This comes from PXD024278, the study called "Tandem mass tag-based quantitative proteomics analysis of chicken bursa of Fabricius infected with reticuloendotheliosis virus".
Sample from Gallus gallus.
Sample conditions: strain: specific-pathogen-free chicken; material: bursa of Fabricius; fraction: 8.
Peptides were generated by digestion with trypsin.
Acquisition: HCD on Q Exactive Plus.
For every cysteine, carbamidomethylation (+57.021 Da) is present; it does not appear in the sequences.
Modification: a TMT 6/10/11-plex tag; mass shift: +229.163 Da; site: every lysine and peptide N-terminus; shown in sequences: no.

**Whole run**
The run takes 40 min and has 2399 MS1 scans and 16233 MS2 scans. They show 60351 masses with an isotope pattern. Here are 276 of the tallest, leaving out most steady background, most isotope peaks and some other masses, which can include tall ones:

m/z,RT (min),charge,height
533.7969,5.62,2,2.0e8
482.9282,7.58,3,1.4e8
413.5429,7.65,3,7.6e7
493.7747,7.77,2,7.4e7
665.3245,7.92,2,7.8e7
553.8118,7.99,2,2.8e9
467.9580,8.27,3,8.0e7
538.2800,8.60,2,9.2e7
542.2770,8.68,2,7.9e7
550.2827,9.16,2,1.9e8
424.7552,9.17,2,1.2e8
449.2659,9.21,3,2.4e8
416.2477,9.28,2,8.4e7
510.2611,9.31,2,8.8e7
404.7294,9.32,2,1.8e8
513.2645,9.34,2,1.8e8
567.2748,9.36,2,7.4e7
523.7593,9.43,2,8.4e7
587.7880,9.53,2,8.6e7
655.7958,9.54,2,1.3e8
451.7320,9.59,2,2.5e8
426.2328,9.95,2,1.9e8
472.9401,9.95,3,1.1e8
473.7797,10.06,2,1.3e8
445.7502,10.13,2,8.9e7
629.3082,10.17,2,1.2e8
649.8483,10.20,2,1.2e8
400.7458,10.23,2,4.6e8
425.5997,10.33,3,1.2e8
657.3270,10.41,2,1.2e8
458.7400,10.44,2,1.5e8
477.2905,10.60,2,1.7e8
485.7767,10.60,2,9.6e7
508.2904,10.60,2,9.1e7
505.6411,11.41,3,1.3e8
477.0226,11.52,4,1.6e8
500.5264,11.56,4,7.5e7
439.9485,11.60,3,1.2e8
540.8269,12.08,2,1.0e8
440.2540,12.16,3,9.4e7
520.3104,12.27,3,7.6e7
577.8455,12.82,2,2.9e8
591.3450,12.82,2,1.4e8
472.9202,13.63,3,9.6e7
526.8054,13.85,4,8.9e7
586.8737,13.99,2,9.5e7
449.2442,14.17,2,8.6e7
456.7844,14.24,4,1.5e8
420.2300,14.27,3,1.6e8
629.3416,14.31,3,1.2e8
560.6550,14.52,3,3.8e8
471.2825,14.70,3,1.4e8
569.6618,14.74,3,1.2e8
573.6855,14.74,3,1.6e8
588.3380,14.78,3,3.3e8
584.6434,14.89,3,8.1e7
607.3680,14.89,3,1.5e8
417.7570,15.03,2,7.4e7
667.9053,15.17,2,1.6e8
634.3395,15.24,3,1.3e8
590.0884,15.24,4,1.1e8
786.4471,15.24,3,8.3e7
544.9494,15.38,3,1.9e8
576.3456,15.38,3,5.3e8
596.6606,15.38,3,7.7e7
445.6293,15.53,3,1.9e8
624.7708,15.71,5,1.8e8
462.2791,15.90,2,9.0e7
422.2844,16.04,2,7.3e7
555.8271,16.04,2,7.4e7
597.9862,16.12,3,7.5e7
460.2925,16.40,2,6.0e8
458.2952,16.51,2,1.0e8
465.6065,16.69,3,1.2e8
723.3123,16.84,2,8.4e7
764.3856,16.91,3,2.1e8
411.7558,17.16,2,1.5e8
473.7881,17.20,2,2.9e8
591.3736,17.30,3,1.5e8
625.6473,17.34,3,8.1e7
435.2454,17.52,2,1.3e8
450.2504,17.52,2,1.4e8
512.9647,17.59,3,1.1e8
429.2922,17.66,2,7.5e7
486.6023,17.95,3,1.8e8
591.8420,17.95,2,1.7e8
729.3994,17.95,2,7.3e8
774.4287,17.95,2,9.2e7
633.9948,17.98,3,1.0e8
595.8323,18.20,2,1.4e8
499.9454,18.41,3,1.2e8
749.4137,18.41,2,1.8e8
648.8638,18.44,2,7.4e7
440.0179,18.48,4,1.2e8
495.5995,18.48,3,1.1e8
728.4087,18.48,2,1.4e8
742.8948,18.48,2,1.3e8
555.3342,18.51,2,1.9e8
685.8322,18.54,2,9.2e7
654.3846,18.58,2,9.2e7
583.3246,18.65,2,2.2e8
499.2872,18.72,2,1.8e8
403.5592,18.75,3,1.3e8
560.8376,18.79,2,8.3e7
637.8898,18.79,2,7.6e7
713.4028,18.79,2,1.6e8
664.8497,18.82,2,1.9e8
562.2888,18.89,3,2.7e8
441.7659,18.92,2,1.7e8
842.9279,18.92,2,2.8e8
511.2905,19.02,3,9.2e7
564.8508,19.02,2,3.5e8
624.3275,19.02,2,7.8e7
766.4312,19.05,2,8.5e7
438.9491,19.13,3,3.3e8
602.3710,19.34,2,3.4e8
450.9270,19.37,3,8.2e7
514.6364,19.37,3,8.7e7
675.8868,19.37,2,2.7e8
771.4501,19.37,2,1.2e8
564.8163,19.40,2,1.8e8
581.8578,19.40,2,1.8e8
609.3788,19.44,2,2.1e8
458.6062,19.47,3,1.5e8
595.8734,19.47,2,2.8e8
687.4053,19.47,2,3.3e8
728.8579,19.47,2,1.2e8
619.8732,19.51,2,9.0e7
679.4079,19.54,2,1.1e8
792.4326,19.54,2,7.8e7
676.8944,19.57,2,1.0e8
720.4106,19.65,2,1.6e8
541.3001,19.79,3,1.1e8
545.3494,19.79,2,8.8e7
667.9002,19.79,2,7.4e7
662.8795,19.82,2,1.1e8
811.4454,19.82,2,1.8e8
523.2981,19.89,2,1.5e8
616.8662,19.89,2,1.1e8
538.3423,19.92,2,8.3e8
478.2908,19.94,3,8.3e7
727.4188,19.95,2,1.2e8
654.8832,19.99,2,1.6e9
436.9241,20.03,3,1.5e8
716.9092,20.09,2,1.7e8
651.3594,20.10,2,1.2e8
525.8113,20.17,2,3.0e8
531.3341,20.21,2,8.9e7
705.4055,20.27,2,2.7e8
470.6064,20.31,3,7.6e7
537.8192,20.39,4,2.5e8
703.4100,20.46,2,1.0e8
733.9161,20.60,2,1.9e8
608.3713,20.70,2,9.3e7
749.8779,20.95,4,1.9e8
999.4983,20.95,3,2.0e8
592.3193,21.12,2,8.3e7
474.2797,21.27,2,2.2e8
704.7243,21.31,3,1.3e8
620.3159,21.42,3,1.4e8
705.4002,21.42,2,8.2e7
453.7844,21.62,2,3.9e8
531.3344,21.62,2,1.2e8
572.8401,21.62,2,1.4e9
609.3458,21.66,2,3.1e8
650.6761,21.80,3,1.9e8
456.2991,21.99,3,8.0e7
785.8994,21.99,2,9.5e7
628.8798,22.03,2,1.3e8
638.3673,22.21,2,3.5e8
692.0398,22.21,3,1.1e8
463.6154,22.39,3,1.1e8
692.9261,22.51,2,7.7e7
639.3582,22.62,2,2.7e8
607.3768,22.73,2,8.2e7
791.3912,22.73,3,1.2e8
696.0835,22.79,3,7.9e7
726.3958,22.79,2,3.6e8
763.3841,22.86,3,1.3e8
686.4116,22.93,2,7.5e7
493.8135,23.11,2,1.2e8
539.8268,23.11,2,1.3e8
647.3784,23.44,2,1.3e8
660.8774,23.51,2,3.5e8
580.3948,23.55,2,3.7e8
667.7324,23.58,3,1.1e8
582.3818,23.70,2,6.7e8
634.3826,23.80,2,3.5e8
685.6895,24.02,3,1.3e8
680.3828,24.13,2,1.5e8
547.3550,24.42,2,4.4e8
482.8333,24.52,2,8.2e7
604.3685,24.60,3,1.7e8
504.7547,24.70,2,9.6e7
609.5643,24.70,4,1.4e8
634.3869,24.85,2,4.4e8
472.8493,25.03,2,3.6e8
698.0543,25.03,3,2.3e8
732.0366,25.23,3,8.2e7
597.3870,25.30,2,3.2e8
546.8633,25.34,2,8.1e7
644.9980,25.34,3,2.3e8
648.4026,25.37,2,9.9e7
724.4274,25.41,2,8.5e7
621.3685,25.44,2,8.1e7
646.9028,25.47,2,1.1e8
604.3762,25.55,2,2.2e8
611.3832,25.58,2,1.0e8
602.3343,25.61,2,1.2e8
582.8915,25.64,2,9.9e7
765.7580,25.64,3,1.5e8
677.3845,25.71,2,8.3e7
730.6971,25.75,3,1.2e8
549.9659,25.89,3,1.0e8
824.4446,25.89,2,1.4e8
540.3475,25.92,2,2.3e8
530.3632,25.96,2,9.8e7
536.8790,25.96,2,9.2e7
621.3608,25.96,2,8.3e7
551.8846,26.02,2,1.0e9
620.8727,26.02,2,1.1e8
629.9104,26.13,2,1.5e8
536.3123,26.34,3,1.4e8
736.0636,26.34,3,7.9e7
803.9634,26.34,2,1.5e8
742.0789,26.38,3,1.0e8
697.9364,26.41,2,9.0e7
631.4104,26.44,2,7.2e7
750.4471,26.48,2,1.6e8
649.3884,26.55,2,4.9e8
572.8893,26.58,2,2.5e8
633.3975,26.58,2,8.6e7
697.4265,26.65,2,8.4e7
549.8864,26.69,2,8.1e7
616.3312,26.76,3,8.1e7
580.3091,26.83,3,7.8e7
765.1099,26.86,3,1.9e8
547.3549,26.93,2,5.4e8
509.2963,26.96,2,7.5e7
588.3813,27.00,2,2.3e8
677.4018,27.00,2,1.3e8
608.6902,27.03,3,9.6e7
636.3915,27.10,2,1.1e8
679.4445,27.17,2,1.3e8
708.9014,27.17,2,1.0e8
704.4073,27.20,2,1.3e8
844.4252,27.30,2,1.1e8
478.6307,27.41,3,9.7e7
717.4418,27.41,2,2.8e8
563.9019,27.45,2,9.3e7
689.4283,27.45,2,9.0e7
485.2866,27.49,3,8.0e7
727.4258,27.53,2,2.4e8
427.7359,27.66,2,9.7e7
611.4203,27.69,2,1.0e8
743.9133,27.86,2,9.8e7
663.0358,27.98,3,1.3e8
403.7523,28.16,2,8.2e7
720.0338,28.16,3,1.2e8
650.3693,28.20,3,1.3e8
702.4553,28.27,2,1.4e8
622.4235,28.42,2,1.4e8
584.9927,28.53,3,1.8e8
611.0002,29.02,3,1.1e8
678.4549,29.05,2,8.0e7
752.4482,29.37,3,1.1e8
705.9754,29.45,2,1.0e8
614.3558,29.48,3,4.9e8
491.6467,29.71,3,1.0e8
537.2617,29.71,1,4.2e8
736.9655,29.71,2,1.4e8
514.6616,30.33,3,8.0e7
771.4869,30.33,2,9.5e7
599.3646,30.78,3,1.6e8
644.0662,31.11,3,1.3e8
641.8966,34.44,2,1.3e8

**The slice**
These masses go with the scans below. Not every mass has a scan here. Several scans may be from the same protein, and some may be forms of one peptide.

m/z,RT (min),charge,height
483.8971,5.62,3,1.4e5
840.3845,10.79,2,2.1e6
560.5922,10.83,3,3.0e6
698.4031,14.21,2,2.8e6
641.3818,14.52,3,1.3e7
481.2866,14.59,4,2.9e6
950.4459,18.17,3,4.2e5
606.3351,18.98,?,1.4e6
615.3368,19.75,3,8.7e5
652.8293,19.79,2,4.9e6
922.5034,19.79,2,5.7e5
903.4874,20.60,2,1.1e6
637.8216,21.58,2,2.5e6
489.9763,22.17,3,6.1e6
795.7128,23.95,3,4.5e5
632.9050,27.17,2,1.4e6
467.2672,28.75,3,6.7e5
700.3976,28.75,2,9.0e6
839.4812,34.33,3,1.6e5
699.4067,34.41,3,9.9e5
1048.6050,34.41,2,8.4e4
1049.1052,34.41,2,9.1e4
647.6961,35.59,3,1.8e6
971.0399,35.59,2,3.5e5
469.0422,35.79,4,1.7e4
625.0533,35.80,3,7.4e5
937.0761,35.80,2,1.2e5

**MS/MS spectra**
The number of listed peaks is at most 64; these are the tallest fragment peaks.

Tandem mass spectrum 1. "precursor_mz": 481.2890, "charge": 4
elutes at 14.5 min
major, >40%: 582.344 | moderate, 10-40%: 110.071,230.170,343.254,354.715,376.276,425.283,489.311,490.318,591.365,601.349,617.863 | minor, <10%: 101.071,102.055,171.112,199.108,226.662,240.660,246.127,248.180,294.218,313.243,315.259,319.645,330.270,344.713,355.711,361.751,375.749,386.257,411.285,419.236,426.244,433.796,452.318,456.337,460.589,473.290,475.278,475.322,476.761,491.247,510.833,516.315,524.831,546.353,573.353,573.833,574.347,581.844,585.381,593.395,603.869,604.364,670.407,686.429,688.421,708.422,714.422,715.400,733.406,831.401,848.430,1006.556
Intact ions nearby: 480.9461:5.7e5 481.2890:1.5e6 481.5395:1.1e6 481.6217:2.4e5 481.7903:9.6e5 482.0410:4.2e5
Likeliest peptide: KYVQADAPTNK
ID confidence: 99%
Other possibilities: -
Peak annotations:
b6 2+ 582.34
whole tag 230.17
y2 490.32
y1 376.28
b4 2+ 489.31
y3 591.37
b3 2+ 425.28
b7 2+ 617.86
b5 2+ 524.83
b2 2+ 375.75
y4 2+ 344.71
y4 688.42
y2-NH3 473.29
int PT-CO 171.11
y3-H2O 573.35
y4-H2O 670.41
int PT 199.11
b5-NH3 2+ 516.32
imm. Q 101.07
b1 2+ 294.22
b6-NH3 2+ 573.83

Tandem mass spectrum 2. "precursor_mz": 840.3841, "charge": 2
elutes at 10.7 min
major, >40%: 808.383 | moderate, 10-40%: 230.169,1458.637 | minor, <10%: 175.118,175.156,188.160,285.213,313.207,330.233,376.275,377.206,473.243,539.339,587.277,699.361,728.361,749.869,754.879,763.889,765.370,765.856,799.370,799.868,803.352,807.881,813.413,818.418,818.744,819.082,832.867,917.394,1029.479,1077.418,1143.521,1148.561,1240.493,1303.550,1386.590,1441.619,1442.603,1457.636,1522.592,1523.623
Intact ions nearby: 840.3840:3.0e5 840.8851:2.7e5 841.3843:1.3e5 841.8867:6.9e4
Likeliest peptide: M[+15.9949]CNSENCYK
ID confidence: 90%
Other possibilities: -
Peak annotations:
p-CH4SO 2+ 808.38
whole tag 230.17
y1 376.28
y4 813.41
y8 1303.55
y2 539.34
y7 1143.52
b6-CH4SO 917.39
y6 1029.48
b5-CH4SO 803.35
b7-CH4SO 1077.42
b1 377.21
b8-CH4SO 1240.49
y3 699.36
b3-CH4SO 587.28

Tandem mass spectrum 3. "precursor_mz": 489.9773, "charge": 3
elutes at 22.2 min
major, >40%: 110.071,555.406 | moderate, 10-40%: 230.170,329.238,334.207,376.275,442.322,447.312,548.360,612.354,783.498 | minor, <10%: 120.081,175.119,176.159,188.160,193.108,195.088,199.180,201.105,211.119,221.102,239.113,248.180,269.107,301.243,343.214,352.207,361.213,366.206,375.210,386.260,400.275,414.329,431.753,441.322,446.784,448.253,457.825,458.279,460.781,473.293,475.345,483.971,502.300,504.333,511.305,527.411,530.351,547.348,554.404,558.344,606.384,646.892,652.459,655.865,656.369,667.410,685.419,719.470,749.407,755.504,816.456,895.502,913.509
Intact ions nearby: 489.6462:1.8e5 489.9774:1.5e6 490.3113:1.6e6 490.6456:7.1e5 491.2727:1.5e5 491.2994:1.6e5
Likeliest peptide: VLIPMHTAK
ID confidence: 99%
Other possibilities: -
Peak annotations:
imm. H 110.07
b3 555.41
b2 442.32
y3 548.36
y2 447.31
y1 376.28
whole tag 230.17
b5 783.50
y4-H2O 2+ 334.21
b1 329.24
p-H2O 3+ 483.97
y4 685.42
y4 2+ 343.21
a5 755.50
y4-H2O 667.41
b4 652.46
a3 527.41
a1 301.24
int HT 239.11
a2 414.33
y3-H2O 530.35
y6-H2O 2+ 448.25
y6 913.51
y5 816.46
int MH 269.11
y6-H2O 895.50
b7 2+ 511.31
int HT-H2O 221.10
b6 2+ 460.78
int HT-CO 211.12
b7-H2O 2+ 502.30

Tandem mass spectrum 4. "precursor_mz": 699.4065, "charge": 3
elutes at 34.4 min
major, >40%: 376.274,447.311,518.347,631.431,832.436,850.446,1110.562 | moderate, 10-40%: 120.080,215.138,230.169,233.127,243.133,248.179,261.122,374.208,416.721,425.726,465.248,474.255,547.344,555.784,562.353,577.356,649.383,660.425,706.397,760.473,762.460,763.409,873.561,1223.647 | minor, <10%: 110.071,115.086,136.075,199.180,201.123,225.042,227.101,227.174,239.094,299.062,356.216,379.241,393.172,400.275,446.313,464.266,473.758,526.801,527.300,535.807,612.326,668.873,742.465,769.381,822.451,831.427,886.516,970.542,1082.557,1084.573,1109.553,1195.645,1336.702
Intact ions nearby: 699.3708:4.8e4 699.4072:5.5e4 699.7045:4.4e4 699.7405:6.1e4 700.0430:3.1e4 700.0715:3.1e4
Likeliest peptide: SFIEGSPYLIELAAK
ID confidence: 99%
Other possibilities: -
Peak annotations:
y2 447.31
y3 518.35
b6 850.45
y1 376.27
b8 1110.56
y4 631.43
b6-H2O 832.44
y5 760.47
whole tag 230.17
int PY-CO 233.13
b9 1223.65
int PY 261.12
b4 706.40
int IE 243.13
imm. F 120.08
b3 577.36
b5 763.41
y6 873.56
int PYL 374.21
int IE-CO 215.14
int LI 227.17
a6 822.45
b2 464.27
int LI-CO 199.18
y5-H2O 742.47
int LIE 356.22
a9 1195.65
imm. Y 136.08

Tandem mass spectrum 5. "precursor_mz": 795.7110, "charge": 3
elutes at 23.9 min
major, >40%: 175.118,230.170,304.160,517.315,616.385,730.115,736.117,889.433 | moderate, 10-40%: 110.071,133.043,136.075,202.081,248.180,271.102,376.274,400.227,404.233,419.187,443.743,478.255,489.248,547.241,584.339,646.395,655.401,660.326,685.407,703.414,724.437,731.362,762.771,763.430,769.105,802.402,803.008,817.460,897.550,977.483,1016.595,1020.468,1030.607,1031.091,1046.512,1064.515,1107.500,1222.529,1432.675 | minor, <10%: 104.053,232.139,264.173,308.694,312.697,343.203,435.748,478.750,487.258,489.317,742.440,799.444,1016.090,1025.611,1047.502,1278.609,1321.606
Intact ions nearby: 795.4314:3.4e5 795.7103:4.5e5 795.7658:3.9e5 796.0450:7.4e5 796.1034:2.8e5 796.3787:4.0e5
Likeliest peptide: SSIVSNCSVDSMSAALQDER
ID confidence: 99%
Other possibilities: -
Peak annotations:
b4 616.39
y2 304.16
y8 889.43
b3 517.32
y1 175.12
whole tag 230.17
y11 1222.53
b5 703.41
y6 731.36
y7 802.40
b6 817.46
y5 660.33
b8-H2O 1046.51
y10 1107.50
y4 547.24
b8 1064.52
b5-H2O 685.41
y9 1020.47
imm. C(cam) 133.04
b2 404.23
b7 977.48
y3 419.19
int SN 202.08
b8-NH3 1047.50
b6-H2O 799.44
imm. M 104.05
a3 489.32
b10 1278.61
y12 1321.61

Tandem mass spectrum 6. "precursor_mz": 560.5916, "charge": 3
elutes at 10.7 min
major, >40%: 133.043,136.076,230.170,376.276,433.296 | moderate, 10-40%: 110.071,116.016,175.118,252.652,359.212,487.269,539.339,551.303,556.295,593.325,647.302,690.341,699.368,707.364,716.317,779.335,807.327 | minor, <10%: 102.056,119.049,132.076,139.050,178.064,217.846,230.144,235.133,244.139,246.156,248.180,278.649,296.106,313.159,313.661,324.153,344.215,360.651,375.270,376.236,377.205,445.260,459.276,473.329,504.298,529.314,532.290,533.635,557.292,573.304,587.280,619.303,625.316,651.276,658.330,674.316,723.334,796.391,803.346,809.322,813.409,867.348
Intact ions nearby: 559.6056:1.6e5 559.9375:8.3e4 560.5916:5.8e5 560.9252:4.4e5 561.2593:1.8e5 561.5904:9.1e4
The same neutral mass as scan 2, at another charge and at about the same time. The peaks in common include scan 2's b1, y1, y2, y3 and y4.
Likeliest peptide: M[+15.9949]CNSENCYK
ID confidence: 99%
Other possibilities: -
Peak annotations:
imm. Y 136.08
y1 376.28
imm. C(cam) 133.04
whole tag 230.17
y2 539.34
y3 699.37
b1 377.21
imm. E 102.06
b3 651.28
y4 813.41
y4-NH3 796.39
b5 867.35
b3-CH4SO 587.28
b4-CH4SO 674.32

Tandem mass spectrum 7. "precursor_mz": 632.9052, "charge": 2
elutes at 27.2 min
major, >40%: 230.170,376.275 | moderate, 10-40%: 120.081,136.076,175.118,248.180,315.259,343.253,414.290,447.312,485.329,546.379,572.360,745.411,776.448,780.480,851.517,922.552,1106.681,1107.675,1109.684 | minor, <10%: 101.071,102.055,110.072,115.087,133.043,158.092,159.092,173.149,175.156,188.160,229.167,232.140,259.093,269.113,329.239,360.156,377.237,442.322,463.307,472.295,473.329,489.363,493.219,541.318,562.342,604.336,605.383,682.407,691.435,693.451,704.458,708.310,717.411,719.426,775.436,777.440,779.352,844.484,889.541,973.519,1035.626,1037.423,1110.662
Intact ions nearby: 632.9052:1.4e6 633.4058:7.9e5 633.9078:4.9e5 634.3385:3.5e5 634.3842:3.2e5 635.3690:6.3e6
Likeliest peptide: LAASFGIK
ID confidence: 99%
Other possibilities: -
Peak annotations:
whole tag 230.17
y1 376.28
b1 343.25
imm. F 120.08
b2 414.29
a1 315.26
y7 922.55
b6 776.45
y5 780.48
y3 546.38
b4 572.36
y6 851.52
b3 485.33
y4 693.45
y2 489.36
b5 719.43
b7 889.54
a5 691.44

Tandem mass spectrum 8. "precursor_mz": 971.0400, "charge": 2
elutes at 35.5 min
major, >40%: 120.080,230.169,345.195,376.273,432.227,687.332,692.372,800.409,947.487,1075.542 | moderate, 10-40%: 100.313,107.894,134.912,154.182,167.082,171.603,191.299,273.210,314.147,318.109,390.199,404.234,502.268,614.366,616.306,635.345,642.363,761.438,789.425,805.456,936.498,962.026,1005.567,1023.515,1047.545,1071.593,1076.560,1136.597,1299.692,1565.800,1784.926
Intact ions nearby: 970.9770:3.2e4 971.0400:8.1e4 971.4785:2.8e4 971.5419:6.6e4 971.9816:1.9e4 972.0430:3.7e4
Likeliest peptide: DSPLFFSLLGGSDK
ID confidence: 99%
Other possibilities: -
Peak annotations:
y1 376.27
whole tag 230.17
b1 345.20
imm. F 120.08
b2 432.23
y5 692.37
b5 789.43
y8 1005.57
b4 642.36
y6 805.46
b13 1565.80
p-H2O 2+ 962.03
y4 635.35
b8 1136.60
b7 1023.52
b6 936.50
a5 761.44
y10 1299.69
a4 614.37
a2 404.23

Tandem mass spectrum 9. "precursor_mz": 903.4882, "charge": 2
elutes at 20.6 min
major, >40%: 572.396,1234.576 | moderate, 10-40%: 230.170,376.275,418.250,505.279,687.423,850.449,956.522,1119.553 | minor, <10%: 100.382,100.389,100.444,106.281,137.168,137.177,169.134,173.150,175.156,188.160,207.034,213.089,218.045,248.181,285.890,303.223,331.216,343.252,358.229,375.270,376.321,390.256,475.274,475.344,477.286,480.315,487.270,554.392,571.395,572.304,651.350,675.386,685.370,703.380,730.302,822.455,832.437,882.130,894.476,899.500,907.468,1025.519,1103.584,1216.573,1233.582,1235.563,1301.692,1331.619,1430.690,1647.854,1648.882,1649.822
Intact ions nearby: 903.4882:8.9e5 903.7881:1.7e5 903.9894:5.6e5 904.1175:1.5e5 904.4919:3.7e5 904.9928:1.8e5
Likeliest peptide: TSSPTFGPDDPVK
ID confidence: 99%
Other possibilities: -
Peak annotations:
y3 572.40
b10 1234.58
y1 376.28
whole tag 230.17
b3 505.28
y4 687.42
b9 1119.55
b6 850.45
y7 956.52
b2 418.25
b5 703.38
b1 331.22
b7 907.47
a3 477.29
y10 1301.69
a6 822.46
p-H2O 2+ 894.48
y6 899.50
y8 1103.58
a1 303.22
b12 1430.69
a5 675.39
a2 390.26
b6-H2O 832.44
b3-H2O 487.27
y10 2+ 651.35
y2 475.34
b11 1331.62
b10-H2O 1216.57
b5-H2O 685.37
int PD 213.09

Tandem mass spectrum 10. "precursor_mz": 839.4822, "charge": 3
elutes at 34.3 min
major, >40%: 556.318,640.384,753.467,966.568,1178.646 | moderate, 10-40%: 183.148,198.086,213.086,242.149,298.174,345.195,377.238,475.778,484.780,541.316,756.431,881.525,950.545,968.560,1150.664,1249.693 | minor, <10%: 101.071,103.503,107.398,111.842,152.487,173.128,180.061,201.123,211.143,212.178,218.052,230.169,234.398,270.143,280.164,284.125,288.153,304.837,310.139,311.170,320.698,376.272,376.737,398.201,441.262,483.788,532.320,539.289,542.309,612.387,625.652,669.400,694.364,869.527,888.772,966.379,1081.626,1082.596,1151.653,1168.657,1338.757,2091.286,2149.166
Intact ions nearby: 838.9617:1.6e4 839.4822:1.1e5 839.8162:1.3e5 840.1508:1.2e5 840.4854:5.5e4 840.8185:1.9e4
Likeliest peptide: DPVVLQSLSVAPDPISIPGNLR
ID confidence: 99%
Other possibilities: -
Peak annotations:
y9 966.57
b4 640.38
y11 1178.65
y5 556.32
b5 753.47
b3 541.32
y7 756.43
b6 881.53
b9-H2O 1150.66
b7 968.56
int LQ 242.15
y12 1249.69
b7-H2O 950.55
int PI-CO 183.15
int PD 213.09
int PIS 298.17
b1 345.20
int SLS-H2O 270.14
y5-NH3 539.29
int PI 211.14
int SL-CO 173.13
b9-NH3 1151.65
imm. Q 101.07
y6 669.40
y9 2+ 483.79
int PIS-H2O 280.16
int PDP 310.14
a4 612.39
whole tag 230.17
int SLS 288.15
int SL 201.12
int APD 284.13

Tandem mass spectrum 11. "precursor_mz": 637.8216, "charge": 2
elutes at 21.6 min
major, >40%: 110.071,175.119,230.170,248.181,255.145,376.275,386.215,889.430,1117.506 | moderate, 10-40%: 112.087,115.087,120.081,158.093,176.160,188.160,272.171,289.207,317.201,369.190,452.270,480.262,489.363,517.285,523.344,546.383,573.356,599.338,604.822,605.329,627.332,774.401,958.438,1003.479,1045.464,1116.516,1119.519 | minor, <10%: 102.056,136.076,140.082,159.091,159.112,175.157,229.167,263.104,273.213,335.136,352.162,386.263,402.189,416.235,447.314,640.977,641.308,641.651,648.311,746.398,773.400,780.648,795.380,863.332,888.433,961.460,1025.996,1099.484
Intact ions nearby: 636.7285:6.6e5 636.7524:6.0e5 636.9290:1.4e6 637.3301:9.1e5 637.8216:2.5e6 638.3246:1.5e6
Likeliest peptide: SYFFDNPR
ID confidence: 99%
Other possibilities: -
Peak annotations:
whole tag 230.17
y3 386.22
b5 889.43
y1 175.12
y2-NH3 255.15
y2 272.17
imm. F 120.08
b3 627.33
b2 480.26
y3-NH3 369.19
b1 317.20
b6 1003.48
y1-NH3 158.09
b4 774.40
imm. R-NH3 112.09
a3 599.34
y7 958.44
a2 452.27
a1 289.21
y6 795.38
imm. Y 136.08
y5 648.31
int FD 263.10

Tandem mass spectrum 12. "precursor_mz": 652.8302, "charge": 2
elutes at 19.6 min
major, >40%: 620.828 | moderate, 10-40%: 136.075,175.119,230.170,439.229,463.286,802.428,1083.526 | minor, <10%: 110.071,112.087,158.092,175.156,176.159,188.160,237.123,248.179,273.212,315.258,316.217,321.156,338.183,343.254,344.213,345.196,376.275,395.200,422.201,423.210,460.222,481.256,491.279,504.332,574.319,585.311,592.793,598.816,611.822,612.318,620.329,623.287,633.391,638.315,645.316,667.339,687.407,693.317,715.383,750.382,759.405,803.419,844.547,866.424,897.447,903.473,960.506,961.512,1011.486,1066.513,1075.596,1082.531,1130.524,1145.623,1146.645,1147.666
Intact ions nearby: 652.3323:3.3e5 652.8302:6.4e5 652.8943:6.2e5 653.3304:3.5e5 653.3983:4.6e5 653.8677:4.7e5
Likeliest peptide: NFM[+15.9949]IDTYR
ID confidence: 99%
Other possibilities: -
Peak annotations:
p-CH4SO 2+ 620.83
whole tag 230.17
y3 439.23
b5-CH4SO 802.43
y1 175.12
a2 463.29
imm. Y 136.08
b1 344.21
b2 491.28
b3-CH4SO 574.32
y7-CH4SO 897.45
y2-NH3 321.16
y1-NH3 158.09
b6-CH4SO 903.47
a1 316.22
y2 338.18
b5 866.42
b3 638.32
y3-NH3 422.20
b7 1130.52
y5 667.34
imm. R-NH3 112.09

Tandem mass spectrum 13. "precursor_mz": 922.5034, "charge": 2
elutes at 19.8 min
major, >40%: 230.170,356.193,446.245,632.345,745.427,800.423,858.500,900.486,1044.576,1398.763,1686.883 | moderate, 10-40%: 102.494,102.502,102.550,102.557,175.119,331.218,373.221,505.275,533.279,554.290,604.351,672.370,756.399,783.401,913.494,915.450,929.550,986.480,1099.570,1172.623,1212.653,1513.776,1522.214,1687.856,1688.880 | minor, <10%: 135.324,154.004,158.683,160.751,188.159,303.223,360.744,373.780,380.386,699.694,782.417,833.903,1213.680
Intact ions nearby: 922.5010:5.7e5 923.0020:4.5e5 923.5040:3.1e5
Likeliest peptide: TDSVIIADQTPTPTR
ID confidence: 99%
Other possibilities: -
Peak annotations:
y7 800.42
b2 446.25
b5 745.43
b8 1044.58
whole tag 230.17
b4 632.35
y13 1398.76
y3-NH3 356.19
b6 858.50
b3 533.28
y10 1099.57
a4 604.35
y11 1212.65
y9 986.48
b1 331.22
p-H2O 2+ 913.49
y7-NH3 783.40
y1 175.12
b7 929.55
y8 915.45
y5-NH3 554.29
y14 1513.78
a3 505.28
y6 672.37
b9 1172.62
y3 373.22
a1 303.22
y7-H2O 782.42

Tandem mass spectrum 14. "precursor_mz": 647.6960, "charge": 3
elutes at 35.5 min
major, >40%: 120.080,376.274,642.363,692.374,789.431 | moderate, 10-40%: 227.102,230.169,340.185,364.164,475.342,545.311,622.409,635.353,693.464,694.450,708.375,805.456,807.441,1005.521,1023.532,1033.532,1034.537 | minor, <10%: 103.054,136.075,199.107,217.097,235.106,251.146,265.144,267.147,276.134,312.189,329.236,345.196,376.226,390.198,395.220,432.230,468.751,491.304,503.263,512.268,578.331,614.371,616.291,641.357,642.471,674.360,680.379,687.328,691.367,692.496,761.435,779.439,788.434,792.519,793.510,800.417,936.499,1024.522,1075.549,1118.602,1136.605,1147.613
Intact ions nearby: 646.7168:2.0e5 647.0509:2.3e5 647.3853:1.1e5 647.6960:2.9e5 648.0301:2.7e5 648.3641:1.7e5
The same neutral mass as scan 8, in a different charge state and at about the same time. Shared peaks include that scan's b5, b6, b7, b8, y1, y4, y5 and y6.
Likeliest peptide: DSPLFFSLLGGSDK
ID confidence: 99%
Other possibilities: -
Peak annotations:
imm. F 120.08
y5 692.37
b4 642.36
y1 376.27
b5 789.43
b7-H2O 1005.52
whole tag 230.17
y4 635.35
y6 805.46
b7 1023.53
y3 578.33
y2 491.30
a5 761.44
int FS-H2O 217.10
b6 936.50
a4 614.37
b2 432.23
b8 1136.61
y10-H2O 2+ 641.36
b8-H2O 1118.60
int FS 235.11
y5-H2O 674.36
b1 345.20
y6-NH3 788.43

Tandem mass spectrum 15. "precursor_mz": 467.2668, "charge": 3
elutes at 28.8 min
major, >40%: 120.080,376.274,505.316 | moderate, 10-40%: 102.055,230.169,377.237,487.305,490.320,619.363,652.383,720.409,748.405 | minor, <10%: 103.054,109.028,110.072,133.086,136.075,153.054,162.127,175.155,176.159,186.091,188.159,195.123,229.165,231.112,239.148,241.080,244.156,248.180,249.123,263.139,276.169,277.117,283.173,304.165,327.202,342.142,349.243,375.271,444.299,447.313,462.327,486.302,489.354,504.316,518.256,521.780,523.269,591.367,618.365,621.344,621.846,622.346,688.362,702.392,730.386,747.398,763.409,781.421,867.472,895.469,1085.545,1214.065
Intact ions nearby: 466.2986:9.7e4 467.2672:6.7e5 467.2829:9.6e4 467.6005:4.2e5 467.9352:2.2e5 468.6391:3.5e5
Likeliest peptide: FLEEFEK
ID confidence: 99%
Other possibilities: -
Peak annotations:
imm. F 120.08
y1 376.27
y2 505.32
b3 619.36
b4 748.41
imm. E 102.06
b1 377.24
whole tag 230.17
b2 490.32
y2-H2O 487.31
a4 720.41
y3 652.38
a3 591.37
int EF-CO 249.12
a1 349.24
a2 462.33
y2-H2O 2+ 244.16
a5 867.47
int EF 277.12
y4 781.42
b5 895.47
y4-H2O 763.41

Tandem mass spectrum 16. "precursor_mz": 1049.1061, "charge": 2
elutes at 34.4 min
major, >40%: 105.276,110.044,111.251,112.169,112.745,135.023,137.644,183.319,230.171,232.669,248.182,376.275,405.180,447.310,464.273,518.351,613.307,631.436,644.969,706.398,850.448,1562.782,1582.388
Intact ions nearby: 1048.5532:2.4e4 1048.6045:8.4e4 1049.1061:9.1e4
Likeliest peptide: SFIEGSPYLIELAAK isolated at M+1
ID confidence: 99%
Other possibilities: -
Peak annotations:
whole tag 230.17
y1 376.28
b4 706.40
b6 850.45
b2 464.27
y3 518.35
y4 631.44
y2 447.31
int GSPY 405.18

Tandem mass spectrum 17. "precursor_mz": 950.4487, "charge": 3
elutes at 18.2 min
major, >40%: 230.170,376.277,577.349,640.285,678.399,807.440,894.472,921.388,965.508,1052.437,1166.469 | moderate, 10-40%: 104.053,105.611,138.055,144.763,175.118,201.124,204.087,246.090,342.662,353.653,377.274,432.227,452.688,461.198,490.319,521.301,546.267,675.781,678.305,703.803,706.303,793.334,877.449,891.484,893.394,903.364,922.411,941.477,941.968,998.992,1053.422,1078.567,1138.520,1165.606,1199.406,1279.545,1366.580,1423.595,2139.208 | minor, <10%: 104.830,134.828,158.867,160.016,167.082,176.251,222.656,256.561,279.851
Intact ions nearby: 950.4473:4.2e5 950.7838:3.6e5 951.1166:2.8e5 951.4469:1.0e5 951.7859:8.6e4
Likeliest peptide: SDNCSQMNLSGSSSSLASETSNK
ID confidence: 99%
Other possibilities: -
Peak annotations:
b6 921.39
y7 965.51
y6 894.47
y4 678.40
whole tag 230.17
y3 577.35
b8 1166.47
b7 1052.44
y1 376.28
y5 807.44
y2 490.32
b4 706.30
b5 793.33
b10 1366.58
b9 1279.55
y9 1165.61
b2 432.23
b3 546.27
int MN 246.09
a6 893.39
imm. M 104.05
y6-NH3 877.45
b11 1423.60
a4 678.31
int LS 201.12

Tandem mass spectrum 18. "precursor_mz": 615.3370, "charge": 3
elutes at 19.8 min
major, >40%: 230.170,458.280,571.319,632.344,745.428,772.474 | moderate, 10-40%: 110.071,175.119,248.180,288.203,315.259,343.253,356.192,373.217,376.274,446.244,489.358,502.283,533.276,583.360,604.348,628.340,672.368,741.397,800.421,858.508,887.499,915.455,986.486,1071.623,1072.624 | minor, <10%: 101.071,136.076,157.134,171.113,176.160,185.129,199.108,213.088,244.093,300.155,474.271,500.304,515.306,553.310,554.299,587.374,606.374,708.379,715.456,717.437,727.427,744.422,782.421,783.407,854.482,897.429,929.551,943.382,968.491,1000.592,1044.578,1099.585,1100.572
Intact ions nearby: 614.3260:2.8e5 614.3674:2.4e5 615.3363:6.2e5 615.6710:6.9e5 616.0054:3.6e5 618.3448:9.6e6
Same neutral mass as scan 13, in a different charge state and at about the same time. Shared peaks include that scan's b8, y1, y3, y6, y7, y8, y9 and y10.
Likeliest peptide: TDSVIIADQTPTPTR
ID confidence: 99%
Other possibilities: -
Peak annotations:
b5 745.43
b4 632.34
whole tag 230.17
y5 571.32
b3 533.28
y3 373.22
y1 175.12
a4 604.35
y8 915.46
b6 858.51
y9 986.49
y3-NH3 356.19
y6 672.37
y7 800.42
b2 446.24
y5-H2O 553.31
y7-NH3 783.41
int TP-CO 171.11
y10 1099.59
a5 717.44
int TP 199.11
b8 1044.58
int IA 185.13
int DQ 244.09
int IA-CO 157.13
y4 474.27
y5-NH3 554.30
imm. Q 101.07
b7 929.55
int IAD 300.16
y8-H2O 897.43
y9-H2O 968.49
y7-H2O 782.42
b5-H2O 727.43

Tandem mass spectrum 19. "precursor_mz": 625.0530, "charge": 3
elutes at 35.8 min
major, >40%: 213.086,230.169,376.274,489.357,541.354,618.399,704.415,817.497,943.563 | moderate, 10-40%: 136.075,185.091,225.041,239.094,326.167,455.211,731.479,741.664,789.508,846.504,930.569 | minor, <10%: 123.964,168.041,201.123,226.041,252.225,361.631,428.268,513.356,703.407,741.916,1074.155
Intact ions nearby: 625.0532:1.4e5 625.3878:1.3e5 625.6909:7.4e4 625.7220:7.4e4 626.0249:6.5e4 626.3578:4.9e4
Likeliest peptide: PTIYLIPDIELK
ID confidence: 99%
Other possibilities: -
Peak annotations:
b4 704.42
b5 817.50
y1 376.27
int PD 213.09
y2 489.36
b3 541.35
y6 943.56
whole tag 230.17
y3 618.40
y4 731.48
imm. Y 136.08
a5 789.51
int PD-CO 185.09
int PDIE 455.21
y5 846.50
int IPD 326.17
a3 513.36
b2 428.27

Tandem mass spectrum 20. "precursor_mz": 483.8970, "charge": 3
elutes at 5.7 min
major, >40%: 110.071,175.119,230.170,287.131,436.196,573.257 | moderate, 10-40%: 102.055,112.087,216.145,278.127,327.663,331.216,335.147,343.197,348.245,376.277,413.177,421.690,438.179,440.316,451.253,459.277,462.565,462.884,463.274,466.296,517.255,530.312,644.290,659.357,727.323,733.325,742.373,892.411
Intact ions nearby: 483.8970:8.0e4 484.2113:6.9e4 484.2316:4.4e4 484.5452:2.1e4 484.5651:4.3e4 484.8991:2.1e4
Likeliest peptide: TQAEM[+15.9949]AHTCR
ID confidence: 99%
Other possibilities: -
Peak annotations:
imm. H 110.07
y1 175.12
y4 2+ 287.13
y3 436.20
whole tag 230.17
y4 573.26
b4 659.36
b2 459.28
imm. E 102.06
b3 530.31
p-CH4SO 3+ 462.57
y5 644.29
y4-H2O 2+ 278.13
y2 335.15
b1 331.22
imm. R-NH3 112.09

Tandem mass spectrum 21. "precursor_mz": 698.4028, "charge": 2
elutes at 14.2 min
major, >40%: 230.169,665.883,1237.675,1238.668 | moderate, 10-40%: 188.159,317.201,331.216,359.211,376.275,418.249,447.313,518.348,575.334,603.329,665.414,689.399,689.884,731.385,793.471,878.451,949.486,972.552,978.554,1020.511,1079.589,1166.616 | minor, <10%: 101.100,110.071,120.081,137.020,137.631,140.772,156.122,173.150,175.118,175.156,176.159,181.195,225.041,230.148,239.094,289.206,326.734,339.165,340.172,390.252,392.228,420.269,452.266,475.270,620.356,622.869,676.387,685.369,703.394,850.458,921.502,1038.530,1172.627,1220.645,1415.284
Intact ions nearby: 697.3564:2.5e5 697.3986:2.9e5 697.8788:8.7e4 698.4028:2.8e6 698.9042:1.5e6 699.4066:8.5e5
Likeliest peptide: STGQQFAAK
ID confidence: 99%
Other possibilities: -
Peak annotations:
whole tag 230.17
y1 376.28
y2 447.31
y3 518.35
p-NH3 2+ 689.88
y4 665.41
b1 317.20
b7 949.49
b6 878.45
b5 731.39
p-H2O 2+ 689.40
b4 603.33
y7 978.55
b2 418.25
y5 793.47
a4 575.33
a1 289.21
a5 703.39
b3 475.27
a2 390.25
a7 921.50
a6 850.46
imm. F 120.08

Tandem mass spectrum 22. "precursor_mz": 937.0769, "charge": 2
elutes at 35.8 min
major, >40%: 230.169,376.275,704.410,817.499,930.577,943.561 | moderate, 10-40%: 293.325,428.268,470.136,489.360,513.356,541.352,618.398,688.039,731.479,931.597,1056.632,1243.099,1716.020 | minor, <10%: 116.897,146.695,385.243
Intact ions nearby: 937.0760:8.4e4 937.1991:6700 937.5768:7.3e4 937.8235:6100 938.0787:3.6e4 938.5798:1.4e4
Same neutral mass as scan 19, at another charge and at about the same time. The peaks in common include that scan's b3, b4, b5, y1, y2, y3, y4 and y6.
Likeliest peptide: PTIYLIPDIELK
ID confidence: 99%
Other possibilities: -
Peak annotations:
b5 817.50
y6 943.56
b4 704.41
whole tag 230.17
b6 930.58
y1 376.28
y4 731.48
b3 541.35
a3 513.36
b2 428.27
y2 489.36
y7 1056.63
y3 618.40

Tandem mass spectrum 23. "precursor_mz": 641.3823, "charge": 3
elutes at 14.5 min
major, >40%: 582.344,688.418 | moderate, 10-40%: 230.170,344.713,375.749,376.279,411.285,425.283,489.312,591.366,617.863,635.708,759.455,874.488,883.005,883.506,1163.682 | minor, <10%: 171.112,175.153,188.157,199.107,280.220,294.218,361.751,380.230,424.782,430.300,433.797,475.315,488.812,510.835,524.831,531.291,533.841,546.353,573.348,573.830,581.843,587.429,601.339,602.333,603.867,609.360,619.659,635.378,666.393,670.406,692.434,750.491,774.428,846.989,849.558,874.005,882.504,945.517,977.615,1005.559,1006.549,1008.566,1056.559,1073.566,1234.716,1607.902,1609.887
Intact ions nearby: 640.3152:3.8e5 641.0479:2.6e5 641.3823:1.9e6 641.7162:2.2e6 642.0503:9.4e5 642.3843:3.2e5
The same neutral mass as scan 1, in a different charge state and at about the same time. Shared peaks include that scan's b4 2+, b5 2+, b6 2+, b7 2+, y1, y3, y4 and y4 2+.
Likeliest peptide: KYVQADAPTNK
ID confidence: 99%
Other possibilities: -
Peak annotations:
b6 2+ 582.34
y4 688.42
b4 2+ 489.31
whole tag 230.17
y5 759.46
b7 2+ 617.86
b3 2+ 425.28
y3 591.37
y4 2+ 344.71
b2 2+ 375.75
b6 1163.68
y6 874.49
p-NH3 3+ 635.71
y1 376.28
b5 2+ 524.83
y7 945.52
b7 1234.72
p-H2O 3+ 635.38
b3 849.56
b1 587.43
b1 2+ 294.22
b2 750.49
b4 977.62
int PT-CO 171.11
int PT 199.11
b6-NH3 2+ 573.83
b8 2+ 666.39
y4-H2O 670.41
y8-NH3 1056.56
y5 2+ 380.23

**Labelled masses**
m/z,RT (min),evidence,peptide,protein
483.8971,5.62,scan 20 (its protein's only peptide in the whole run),TQAEM[+15.9949]AHTCR,OSBP2 (rests on one peptide)
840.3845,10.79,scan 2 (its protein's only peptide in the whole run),M[+15.9949]CNSENCYK,TUBGCP3 (rests on one peptide)
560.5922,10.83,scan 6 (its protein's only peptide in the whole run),M[+15.9949]CNSENCYK,TUBGCP3 (rests on one peptide)
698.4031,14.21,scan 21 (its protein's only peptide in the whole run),STGQQFAAK,DAPK1 (rests on one peptide)
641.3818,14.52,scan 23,KYVQADAPTNK,SMARCC1
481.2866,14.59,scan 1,KYVQADAPTNK,SMARCC1
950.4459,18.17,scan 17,SDNCSQMNLSGSSSSLASETSNK,RAPGEF6
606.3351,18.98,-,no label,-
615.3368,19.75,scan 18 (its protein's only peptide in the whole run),TDSVIIADQTPTPTR,ATF7 (rests on one peptide)
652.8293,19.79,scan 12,NFM[+15.9949]IDTYR,SMARCC1
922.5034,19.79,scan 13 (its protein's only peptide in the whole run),TDSVIIADQTPTPTR,ATF7 (rests on one peptide)
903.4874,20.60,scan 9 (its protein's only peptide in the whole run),TSSPTFGPDDPVK,SCRN3 (rests on one peptide)
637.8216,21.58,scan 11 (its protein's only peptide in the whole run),SYFFDNPR,GPR137B (rests on one peptide)
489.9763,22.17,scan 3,VLIPMHTAK,PPP2R5A
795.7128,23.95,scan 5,SSIVSNCSVDSMSAALQDER,RAPGEF6
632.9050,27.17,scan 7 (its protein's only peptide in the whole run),LAASFGIK,RAB8A (rests on one peptide)
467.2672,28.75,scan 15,FLEEFEK,RAPGEF6
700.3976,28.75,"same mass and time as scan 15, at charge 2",FLEEFEK,RAPGEF6
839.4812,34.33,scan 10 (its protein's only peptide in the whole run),DPVVLQSLSVAPDPISIPGNLR,GM2A (rests on one peptide)
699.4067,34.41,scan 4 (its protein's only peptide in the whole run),SFIEGSPYLIELAAK,GIMAP7L5 (rests on one peptide)
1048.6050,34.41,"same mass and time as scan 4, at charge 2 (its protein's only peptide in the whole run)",SFIEGSPYLIELAAK,GIMAP7L5 (rests on one peptide)
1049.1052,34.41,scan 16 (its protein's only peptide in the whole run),SFIEGSPYLIELAAK isolated at M+1,GIMAP7L5 (rests on one peptide)
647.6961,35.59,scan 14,DSPLFFSLLGGSDK,RAPGEF6
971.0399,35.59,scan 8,DSPLFFSLLGGSDK,RAPGEF6
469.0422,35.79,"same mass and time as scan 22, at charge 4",PTIYLIPDIELK,SMARCC1
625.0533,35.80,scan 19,PTIYLIPDIELK,SMARCC1
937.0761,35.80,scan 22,PTIYLIPDIELK,SMARCC1

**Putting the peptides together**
- Scans 1, 12, 19, 22 and 23: 3 peptides of SWI/SNF related BAF chromatin remodeling complex subunit C1 (SMARCC1, A0A8V1ADU0). These scans cover residues 70-80, 173-184 and 496-503 of its 1102 residues.
- Scans 5, 8, 14, 15 and 17: 4 peptides of Rap guanine nucleotide exchange factor 6 (RAPGEF6, A0A8V0YWD7). These scans cover residues 500-506, 541-554, 1270-1292 and 1326-1345 of its 1657 residues.